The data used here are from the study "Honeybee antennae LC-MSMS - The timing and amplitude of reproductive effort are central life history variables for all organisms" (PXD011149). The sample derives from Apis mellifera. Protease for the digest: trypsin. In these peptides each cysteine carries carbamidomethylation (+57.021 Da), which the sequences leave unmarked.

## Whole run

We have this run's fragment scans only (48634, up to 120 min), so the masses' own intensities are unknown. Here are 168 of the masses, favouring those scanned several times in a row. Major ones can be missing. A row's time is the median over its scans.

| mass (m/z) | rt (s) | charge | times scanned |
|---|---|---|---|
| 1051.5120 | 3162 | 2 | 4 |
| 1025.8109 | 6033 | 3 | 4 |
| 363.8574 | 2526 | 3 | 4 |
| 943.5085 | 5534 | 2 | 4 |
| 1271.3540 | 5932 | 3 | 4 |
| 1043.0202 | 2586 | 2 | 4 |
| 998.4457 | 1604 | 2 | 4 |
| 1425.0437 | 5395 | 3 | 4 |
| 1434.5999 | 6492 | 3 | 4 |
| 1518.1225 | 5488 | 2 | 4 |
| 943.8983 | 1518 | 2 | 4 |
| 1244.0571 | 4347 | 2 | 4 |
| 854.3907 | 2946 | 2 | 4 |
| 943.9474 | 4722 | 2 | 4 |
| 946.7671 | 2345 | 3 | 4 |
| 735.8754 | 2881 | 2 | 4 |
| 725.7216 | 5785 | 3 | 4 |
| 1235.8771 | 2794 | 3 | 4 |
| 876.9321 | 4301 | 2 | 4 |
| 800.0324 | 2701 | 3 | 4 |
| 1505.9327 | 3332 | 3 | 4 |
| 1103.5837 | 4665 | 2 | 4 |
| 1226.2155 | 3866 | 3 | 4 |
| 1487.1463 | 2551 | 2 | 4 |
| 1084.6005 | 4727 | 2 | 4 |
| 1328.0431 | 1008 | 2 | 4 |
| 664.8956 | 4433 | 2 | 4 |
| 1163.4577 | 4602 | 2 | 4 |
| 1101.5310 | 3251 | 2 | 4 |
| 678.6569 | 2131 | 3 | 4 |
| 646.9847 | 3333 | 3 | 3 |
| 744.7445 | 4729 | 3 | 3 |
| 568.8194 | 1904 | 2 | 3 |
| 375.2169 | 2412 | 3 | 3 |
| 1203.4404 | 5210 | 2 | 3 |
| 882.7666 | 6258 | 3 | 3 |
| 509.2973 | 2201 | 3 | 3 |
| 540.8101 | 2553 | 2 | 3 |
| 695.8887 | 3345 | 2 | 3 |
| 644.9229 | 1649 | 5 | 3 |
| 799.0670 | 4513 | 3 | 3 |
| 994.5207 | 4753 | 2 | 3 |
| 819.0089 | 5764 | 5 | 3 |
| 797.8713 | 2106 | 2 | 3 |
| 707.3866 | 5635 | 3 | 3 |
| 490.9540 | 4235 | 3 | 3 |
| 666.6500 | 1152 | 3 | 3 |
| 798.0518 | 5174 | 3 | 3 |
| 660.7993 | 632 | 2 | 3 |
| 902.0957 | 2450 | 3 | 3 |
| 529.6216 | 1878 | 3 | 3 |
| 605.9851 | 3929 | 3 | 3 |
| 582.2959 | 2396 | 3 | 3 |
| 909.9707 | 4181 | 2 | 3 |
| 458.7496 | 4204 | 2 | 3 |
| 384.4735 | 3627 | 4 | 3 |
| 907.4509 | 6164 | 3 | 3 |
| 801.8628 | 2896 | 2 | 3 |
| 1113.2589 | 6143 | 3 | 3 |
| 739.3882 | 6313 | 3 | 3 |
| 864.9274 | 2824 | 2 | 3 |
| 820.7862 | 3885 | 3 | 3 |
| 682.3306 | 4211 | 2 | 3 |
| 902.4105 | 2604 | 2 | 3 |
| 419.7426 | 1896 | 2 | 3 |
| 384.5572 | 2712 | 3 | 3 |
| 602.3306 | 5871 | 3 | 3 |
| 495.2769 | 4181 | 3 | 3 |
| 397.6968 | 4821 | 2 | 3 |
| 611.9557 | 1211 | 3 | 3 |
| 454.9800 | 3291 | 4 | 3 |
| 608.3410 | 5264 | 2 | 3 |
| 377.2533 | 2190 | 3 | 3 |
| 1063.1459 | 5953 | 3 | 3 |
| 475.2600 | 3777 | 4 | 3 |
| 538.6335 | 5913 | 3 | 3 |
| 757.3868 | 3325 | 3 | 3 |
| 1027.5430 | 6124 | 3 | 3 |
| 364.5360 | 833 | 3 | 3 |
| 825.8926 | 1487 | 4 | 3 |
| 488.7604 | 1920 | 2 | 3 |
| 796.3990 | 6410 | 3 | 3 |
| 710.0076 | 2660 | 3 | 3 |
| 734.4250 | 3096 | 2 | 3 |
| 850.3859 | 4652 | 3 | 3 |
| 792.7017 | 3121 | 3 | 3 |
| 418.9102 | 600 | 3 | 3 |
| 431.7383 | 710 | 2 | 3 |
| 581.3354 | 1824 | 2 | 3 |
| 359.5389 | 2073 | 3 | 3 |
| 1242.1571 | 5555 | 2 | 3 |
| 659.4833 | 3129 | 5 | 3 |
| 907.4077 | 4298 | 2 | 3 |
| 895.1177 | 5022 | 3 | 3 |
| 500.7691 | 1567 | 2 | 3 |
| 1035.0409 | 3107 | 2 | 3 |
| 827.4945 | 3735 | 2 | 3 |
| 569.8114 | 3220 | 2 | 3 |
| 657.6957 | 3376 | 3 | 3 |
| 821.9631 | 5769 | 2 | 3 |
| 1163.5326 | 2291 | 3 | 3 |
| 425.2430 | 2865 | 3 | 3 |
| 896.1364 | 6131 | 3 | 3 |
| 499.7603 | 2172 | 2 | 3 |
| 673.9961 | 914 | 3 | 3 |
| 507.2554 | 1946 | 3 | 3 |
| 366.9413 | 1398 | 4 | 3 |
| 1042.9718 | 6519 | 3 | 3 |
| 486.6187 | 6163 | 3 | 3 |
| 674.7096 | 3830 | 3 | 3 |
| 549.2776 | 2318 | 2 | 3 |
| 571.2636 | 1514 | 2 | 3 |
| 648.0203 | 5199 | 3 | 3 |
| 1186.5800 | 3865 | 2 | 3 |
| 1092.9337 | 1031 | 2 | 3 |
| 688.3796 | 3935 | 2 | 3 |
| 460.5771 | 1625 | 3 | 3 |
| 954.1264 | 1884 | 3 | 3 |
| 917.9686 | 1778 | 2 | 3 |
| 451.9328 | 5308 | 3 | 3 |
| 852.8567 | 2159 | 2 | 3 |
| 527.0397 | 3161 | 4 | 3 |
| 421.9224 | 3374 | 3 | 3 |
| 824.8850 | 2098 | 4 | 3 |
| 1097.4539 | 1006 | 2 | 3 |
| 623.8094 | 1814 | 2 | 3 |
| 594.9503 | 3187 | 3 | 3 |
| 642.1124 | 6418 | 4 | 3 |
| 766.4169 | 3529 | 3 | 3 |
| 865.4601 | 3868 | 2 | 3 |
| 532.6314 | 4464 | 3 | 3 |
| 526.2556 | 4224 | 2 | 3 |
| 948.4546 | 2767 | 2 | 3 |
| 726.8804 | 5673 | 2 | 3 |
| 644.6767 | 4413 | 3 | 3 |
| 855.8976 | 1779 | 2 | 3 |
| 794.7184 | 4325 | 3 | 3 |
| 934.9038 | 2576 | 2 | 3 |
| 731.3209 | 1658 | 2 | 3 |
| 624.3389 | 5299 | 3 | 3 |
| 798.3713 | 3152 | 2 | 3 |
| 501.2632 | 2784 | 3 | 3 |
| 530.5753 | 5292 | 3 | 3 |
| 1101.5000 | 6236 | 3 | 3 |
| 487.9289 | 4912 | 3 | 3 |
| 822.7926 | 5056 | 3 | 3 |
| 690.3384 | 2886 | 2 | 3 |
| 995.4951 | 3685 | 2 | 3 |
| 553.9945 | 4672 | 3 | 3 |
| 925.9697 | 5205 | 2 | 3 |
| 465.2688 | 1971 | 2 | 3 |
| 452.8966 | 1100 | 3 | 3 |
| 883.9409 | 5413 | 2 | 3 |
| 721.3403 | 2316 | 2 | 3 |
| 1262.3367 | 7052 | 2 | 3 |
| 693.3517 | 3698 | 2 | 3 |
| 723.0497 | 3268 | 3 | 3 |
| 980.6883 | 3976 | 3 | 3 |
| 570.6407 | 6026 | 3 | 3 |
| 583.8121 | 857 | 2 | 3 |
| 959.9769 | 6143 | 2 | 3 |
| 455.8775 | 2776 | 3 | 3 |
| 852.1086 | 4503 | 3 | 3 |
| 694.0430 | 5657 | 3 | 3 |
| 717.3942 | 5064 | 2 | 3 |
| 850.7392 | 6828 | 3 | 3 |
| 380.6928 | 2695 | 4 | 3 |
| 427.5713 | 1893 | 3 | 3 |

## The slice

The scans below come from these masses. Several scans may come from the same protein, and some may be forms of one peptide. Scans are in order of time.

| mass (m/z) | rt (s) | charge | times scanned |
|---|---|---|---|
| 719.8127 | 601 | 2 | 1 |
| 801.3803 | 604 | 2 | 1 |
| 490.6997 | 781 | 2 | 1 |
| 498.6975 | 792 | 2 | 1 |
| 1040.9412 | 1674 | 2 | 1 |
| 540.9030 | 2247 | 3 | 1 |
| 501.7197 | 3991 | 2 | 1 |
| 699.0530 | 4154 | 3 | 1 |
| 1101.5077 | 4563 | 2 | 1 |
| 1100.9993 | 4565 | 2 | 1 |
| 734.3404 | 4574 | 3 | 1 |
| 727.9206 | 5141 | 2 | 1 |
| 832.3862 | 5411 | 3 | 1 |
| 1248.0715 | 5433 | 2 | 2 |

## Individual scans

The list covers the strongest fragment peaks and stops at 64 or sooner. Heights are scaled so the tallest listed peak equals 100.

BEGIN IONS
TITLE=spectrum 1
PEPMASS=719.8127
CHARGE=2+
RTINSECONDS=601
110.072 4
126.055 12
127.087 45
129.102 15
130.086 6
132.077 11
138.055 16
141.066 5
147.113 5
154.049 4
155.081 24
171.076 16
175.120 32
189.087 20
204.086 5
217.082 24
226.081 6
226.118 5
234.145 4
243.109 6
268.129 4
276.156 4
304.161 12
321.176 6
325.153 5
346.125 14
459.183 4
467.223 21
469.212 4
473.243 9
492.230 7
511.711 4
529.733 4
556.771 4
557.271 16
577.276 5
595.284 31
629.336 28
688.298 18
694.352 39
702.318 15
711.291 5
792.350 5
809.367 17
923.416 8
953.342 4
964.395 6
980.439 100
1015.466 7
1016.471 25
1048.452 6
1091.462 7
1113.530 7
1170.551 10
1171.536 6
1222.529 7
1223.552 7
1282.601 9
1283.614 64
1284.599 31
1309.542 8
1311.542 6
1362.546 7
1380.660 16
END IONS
Sequence: SENQGNDVQYER
Posterior probability: 0.99
Peak annotations:
175.120: y_1
304.161: y_2
467.223: y_3
595.284: y_4
694.352: y_5
809.367: y_6
923.416: y_7
980.439: y_8
1222.529: y_10
217.082: b_2
459.183: b_4
577.276: y_4-18
792.350: y_6-17
1091.462: y_9-17
189.087: a_2
711.291: precursor-17^2

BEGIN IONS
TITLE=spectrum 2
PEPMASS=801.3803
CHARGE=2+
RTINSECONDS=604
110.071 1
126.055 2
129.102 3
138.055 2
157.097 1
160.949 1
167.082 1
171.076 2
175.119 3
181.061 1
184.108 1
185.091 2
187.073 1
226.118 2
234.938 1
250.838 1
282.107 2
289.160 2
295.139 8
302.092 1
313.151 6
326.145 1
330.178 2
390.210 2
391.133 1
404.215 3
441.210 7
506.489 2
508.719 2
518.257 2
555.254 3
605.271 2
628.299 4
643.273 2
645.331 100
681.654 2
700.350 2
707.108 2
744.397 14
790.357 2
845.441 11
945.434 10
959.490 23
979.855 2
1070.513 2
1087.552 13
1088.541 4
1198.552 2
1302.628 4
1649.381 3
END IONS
Sequence: DSPSQQNTVPASTNR
Posterior probability: 0.99
Peak annotations:
175.119: y_1
289.160: y_2
390.210: y_3
645.331: y_6
744.397: y_7
845.441: y_8
959.490: y_9
1087.552: y_10
1302.628: y_12
700.350: y_13^2
643.273: b_6
628.299: y_6-17
1070.513: y_10-17
282.107: b_3-18
157.097: internal SP-28
167.082: internal SP-18
185.091: internal SP
295.139: internal PSQ-18
313.151: internal PSQ
441.210: internal PSQQ
555.254: internal PSQQN

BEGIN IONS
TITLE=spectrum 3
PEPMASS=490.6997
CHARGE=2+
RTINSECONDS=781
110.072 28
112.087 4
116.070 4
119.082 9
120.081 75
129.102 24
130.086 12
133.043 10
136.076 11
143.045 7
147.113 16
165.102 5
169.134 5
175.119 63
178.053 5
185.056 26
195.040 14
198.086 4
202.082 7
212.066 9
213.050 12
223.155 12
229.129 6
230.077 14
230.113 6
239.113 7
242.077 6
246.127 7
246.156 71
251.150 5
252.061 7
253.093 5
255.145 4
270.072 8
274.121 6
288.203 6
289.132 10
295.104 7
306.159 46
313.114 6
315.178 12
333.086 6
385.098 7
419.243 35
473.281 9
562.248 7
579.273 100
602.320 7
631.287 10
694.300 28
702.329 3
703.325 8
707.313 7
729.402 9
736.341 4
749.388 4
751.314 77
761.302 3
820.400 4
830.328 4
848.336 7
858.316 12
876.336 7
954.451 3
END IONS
Sequence: DNGDCLMR
Posterior probability: 0.99
Peak annotations:
175.119: y_1
306.159: y_2
419.243: y_3
579.273: y_4
694.300: y_5
230.077: b_2
289.132: y_2-17
562.248: y_4-17
848.336: y_7-17
212.066: b_2-18
213.050: b_2-17
270.072: b_3-17
385.098: b_4-17
202.082: a_2
246.127: internal CL-28
274.121: internal CL
333.086: internal GDC
112.087: immonium R-17
133.043: immonium C(cam)

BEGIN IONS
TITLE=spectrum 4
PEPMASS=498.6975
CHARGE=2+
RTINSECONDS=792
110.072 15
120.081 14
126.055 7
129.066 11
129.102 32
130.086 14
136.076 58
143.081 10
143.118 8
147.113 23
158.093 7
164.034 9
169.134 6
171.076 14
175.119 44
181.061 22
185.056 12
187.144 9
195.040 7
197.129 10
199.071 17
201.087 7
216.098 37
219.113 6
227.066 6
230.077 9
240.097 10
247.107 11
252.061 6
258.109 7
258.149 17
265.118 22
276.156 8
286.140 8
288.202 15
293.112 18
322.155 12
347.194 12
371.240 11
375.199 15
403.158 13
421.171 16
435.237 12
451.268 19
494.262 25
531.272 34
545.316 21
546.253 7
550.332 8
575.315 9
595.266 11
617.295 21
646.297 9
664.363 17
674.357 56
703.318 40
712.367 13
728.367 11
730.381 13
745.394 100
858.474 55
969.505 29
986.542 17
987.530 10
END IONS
Compared with scan 3, the neutral mass is about 16.00 Da heavier. The peaks in common include that scan's b_2 and y_1. Moved by the same mass: scan 3's y_2 to 322.155, y_3 to 435.237, y_4 to 595.266.
Sequence: DNGDCLM[Oxidation]R
Posterior probability: 0.90
Peak annotations:
175.119: y_1
322.155: y_2
435.237: y_3
595.266: y_4
230.077: b_2
158.093: y_1-17
371.240: y_3-64
531.272: y_4-64
646.297: y_5-64
703.318: y_6-64
Likely co-fragmented peptide: SQYEQLAEQNRK (3+), giving y_1 147.113, b_2 216.098, y_4 545.316, y_5 674.357, y_6 745.394, y_7 858.474, y_8 986.542

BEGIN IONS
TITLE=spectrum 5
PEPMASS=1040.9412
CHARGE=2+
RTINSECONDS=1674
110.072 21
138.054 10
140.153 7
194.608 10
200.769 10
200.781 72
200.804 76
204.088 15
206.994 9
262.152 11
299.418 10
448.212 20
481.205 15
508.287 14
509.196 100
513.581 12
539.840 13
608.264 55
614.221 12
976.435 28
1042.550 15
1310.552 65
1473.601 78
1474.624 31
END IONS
Sequence: [Acetyl]-AEEHVYGYNPTSGADGESR
Posterior probability: 0.90
Peak annotations:
262.152: y_2
448.212: y_4
976.435: y_10
1310.552: y_13
509.196: b_4
608.264: b_5
481.205: a_4
110.072: immonium H

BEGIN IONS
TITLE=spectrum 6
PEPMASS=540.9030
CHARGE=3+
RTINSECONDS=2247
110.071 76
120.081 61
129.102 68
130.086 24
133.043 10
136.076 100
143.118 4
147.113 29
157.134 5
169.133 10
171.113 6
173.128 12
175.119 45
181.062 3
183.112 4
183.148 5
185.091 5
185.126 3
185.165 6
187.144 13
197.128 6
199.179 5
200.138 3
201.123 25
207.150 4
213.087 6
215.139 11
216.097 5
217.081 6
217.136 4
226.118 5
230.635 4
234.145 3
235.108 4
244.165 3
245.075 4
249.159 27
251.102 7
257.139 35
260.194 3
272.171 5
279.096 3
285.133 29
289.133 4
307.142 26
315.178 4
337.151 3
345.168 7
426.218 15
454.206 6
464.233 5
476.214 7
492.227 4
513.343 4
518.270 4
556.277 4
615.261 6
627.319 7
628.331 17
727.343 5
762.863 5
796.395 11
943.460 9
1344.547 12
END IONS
Sequence: YLDYDFDNDERR
Posterior probability: 0.60
Alternatives: anything else (confidence 0.40)
Peak annotations:
175.119: y_1
230.635: y_3^2
345.168: y_5^2
476.214: y_7^2
615.261: y_9^2
1344.547: y_10
249.159: a_2
120.081: immonium F
136.076: immonium Y

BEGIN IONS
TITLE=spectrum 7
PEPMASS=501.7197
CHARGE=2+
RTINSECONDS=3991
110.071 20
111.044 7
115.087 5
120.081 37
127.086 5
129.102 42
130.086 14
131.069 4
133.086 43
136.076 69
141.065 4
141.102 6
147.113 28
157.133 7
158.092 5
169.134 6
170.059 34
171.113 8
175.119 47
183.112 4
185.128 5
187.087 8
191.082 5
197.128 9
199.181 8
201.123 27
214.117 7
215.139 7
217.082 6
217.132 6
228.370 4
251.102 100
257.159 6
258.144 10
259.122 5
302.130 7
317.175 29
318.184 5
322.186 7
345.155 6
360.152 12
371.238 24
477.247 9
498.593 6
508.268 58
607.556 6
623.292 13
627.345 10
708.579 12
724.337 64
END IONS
Sequence: DYTDWFR
Posterior probability: 0.98
Peak annotations:
175.119: y_1
322.186: y_2
508.268: y_3
623.292: y_4
724.337: y_5
158.092: y_1-17
251.102: a_2
217.082: internal TD
120.081: immonium F
136.076: immonium Y

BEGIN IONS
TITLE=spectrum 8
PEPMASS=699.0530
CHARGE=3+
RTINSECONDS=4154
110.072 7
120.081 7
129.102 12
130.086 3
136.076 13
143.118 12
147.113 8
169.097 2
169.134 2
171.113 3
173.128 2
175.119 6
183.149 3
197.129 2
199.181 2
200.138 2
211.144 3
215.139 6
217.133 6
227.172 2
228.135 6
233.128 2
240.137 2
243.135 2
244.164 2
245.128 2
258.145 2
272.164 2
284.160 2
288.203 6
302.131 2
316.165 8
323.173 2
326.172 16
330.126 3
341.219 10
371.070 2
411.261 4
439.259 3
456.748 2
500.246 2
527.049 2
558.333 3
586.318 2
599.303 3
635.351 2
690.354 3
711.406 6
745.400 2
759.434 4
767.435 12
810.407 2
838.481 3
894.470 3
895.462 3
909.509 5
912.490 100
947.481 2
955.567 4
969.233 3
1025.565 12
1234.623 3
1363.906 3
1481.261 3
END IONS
Sequence: GITSIEELNLIPSTTHTIR
Posterior probability: 0.90
Peak annotations:
175.119: y_1
288.203: y_2
912.490: y_8
456.748: y_8^2
1025.565: y_9
171.113: b_2
272.164: b_3
895.462: y_8-17
143.118: a_2
244.164: a_3
183.149: internal IP-28
197.129: internal IT-18
200.138: internal LN-28
211.144: internal IP
215.139: internal IT
228.135: internal LN
243.135: internal IE
341.219: internal LNL
411.261: internal LIPS
110.072: immonium H

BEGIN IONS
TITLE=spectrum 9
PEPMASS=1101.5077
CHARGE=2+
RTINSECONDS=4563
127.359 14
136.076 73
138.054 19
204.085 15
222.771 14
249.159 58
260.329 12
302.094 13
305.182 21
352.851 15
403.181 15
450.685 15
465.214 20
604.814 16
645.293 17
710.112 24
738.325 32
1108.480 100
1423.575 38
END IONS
Sequence: YLSSLDVSNNPWSCLCGTK picked at isotope +1
Posterior probability: 0.60
Alternatives: anything else (confidence 0.40)
Peak annotations:
305.182: y_3
465.214: y_4
738.325: y_6
1108.480: y_9
249.159: a_2
403.181: internal SSLD
136.076: immonium Y

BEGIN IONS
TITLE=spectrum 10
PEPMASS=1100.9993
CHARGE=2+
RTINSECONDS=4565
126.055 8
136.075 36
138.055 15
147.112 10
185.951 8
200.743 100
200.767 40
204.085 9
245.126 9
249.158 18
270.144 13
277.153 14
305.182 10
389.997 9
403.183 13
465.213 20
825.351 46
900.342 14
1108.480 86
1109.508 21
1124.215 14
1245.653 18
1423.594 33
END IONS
Sequence: YLSSLDVSNNPWSCLCGTK
Posterior probability: 0.90
Peak annotations:
147.112: y_1
305.182: y_3
465.213: y_4
825.351: y_7
1108.480: y_9
1423.594: y_12
277.153: b_2
249.158: a_2
403.183: internal SSLD
136.075: immonium Y

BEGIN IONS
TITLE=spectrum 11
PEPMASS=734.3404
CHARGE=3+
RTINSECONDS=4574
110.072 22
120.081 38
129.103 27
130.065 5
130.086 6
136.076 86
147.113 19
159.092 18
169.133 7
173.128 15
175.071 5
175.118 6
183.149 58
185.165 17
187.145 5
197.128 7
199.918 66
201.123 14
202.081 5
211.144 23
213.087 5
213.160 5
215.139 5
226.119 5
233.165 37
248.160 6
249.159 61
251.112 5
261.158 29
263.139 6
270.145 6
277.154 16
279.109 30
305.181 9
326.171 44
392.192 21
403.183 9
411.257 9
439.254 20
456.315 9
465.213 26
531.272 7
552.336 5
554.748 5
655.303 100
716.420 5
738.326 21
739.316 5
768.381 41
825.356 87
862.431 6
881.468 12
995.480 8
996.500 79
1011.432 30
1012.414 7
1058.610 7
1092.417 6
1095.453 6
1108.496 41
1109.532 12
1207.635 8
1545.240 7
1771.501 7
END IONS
Same neutral mass as scan 10, in a different charge state and at about the same time. Recurring here: scan 10's b_2, y_1, y_3, y_4, y_7 and y_9.
Sequence: YLSSLDVSNNPWSCLCGTK
Posterior probability: 0.99
Peak annotations:
147.113: y_1
248.160: y_2
305.181: y_3
465.213: y_4
738.326: y_6
825.356: y_7
1011.432: y_8
1108.496: y_9
554.748: y_9^2
277.154: b_2
129.103: y_1-18
130.086: y_1-17
249.159: a_2
403.183: internal SSLD
136.076: immonium Y
159.092: immonium W

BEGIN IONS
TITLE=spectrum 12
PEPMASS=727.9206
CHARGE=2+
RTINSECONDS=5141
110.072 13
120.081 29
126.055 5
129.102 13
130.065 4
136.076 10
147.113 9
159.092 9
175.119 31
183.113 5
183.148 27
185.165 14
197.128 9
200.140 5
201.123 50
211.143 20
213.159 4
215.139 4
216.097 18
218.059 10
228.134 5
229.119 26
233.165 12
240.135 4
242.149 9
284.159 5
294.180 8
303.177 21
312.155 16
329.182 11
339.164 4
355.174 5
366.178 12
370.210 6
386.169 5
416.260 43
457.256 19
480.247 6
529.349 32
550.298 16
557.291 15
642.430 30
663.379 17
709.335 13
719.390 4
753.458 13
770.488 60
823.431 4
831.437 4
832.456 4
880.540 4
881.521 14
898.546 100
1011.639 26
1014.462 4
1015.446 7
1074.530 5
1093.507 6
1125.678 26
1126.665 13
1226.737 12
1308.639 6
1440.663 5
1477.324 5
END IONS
Sequence: DLTNLQQLILQR
Posterior probability: 0.99
Peak annotations:
175.119: y_1
303.177: y_2
416.260: y_3
529.349: y_4
642.430: y_5
770.488: y_6
898.546: y_7
1011.639: y_8
1125.678: y_9
1226.737: y_10
229.119: b_2
557.291: b_5
753.458: y_6-17
881.521: y_7-17
312.155: b_3-18
201.123: a_2
197.128: internal LT-18
200.140: internal NL-28
215.139: internal LT
216.097: internal TN
228.134: internal NL
242.149: internal LQ
329.182: internal LTN
370.210: internal LQQ
Likely co-fragmented peptide: IDHLAIFGSPISTTNMGEFK (3+), giving y_1 147.113, y_2 294.180, b_3 366.178, y_4 480.247, b_5 550.298, b_6 663.379, y_9 1014.462

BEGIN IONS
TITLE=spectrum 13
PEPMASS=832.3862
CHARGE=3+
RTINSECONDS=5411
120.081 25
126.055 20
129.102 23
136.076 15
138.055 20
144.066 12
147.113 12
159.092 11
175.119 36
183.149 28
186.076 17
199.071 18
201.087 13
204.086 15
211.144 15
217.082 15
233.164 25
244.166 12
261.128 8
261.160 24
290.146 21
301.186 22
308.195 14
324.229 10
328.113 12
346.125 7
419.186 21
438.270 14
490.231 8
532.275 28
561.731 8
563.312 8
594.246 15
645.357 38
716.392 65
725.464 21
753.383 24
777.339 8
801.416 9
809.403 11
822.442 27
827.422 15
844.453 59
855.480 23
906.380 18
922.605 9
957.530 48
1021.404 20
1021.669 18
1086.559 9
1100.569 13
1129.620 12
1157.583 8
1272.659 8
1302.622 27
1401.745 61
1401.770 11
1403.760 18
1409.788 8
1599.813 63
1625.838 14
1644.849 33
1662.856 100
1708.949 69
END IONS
Sequence: TPYQSEAEDTTDAELQALLEDR
Posterior probability: 0.99
Peak annotations:
175.119: y_1
290.146: y_2
419.186: y_3
532.275: y_4
645.357: y_5
716.392: y_6
844.453: y_7
957.530: y_8
1086.559: y_9
1272.659: y_11
490.231: b_4
777.339: b_7
906.380: b_8
1021.404: b_9
827.422: y_7-17
328.113: internal EDT-18
346.125: internal EDT
136.076: immonium Y

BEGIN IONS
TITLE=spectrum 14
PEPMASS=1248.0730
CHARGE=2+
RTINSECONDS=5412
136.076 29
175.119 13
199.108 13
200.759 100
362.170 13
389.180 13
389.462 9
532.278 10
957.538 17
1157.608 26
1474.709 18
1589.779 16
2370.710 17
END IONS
The same neutral mass as scan 13, in a different charge state and at about the same time. Recurring here: scan 13's y_1, y_4 and y_8.
Sequence: TPYQSEAEDTTDAELQALLEDR
Posterior probability: 0.90
Peak annotations:
175.119: y_1
532.278: y_4
957.538: y_8
1157.608: y_10
1474.709: y_13
1589.779: y_14
199.108: b_2
362.170: b_3
389.180: internal PYQ
136.076: immonium Y

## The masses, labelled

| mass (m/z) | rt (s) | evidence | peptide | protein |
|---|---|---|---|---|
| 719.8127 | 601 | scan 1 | SENQGNDVQYER | Mrjp4 |
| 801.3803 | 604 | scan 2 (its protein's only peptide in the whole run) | DSPSQQNTVPASTNR | Cuticular protein 17 precursor (A0A7M6UHD3) (rests on one peptide) |
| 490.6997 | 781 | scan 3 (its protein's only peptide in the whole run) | DNGDCLMR | Uncharacterized protein LOC411664 (A0A7M7R994) (rests on one peptide) |
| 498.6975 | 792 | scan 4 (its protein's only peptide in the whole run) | DNGDCLM[Oxidation]R | Uncharacterized protein LOC411664 (A0A7M7R994) (rests on one peptide) |
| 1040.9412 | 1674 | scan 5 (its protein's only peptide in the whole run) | [Acetyl]-AEEHVYGYNPTSGADGESR | E3 ubiquitin-protein ligase (A0A7M7H5B9) (rests on one peptide) |
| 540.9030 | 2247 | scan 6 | YLDYDFDNDERR (uncertain) | Mrjp4, if the peptide is right |
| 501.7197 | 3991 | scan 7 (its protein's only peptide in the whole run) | DYTDWFR | Tetraspanin (A0A7M7GZ62) (rests on one peptide) |
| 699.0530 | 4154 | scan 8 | GITSIEELNLIPSTTHTIR | Slit homolog 1 protein isoform X1 (A0A7M7G0F9) |
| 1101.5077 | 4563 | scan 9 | YLSSLDVSNNPWSCLCGTK picked at isotope +1 (uncertain) | Slit homolog 1 protein isoform X1 (A0A7M7G0F9), if the peptide is right |
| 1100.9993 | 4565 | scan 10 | YLSSLDVSNNPWSCLCGTK | Slit homolog 1 protein isoform X1 (A0A7M7G0F9) |
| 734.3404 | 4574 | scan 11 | YLSSLDVSNNPWSCLCGTK | Slit homolog 1 protein isoform X1 (A0A7M7G0F9) |
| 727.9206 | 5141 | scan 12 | DLTNLQQLILQR | Slit homolog 1 protein isoform X1 (A0A7M7G0F9) |
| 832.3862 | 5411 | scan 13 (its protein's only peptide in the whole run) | TPYQSEAEDTTDAELQALLEDR | peptidylprolyl isomerase (A0A7M7MQV9) (rests on one peptide) |
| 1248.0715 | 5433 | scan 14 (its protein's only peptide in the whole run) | TPYQSEAEDTTDAELQALLEDR | peptidylprolyl isomerase (A0A7M7MQV9) (rests on one peptide) |

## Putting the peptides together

- Scans 8, 10, 11 and 12: 3 peptides of Slit homolog 1 protein isoform X1 (LOC727408, A0A7M7G0F9). These scans cover residues 333-344, 512-530 and 647-665 of its 951 residues. Scan 9 may belong here too.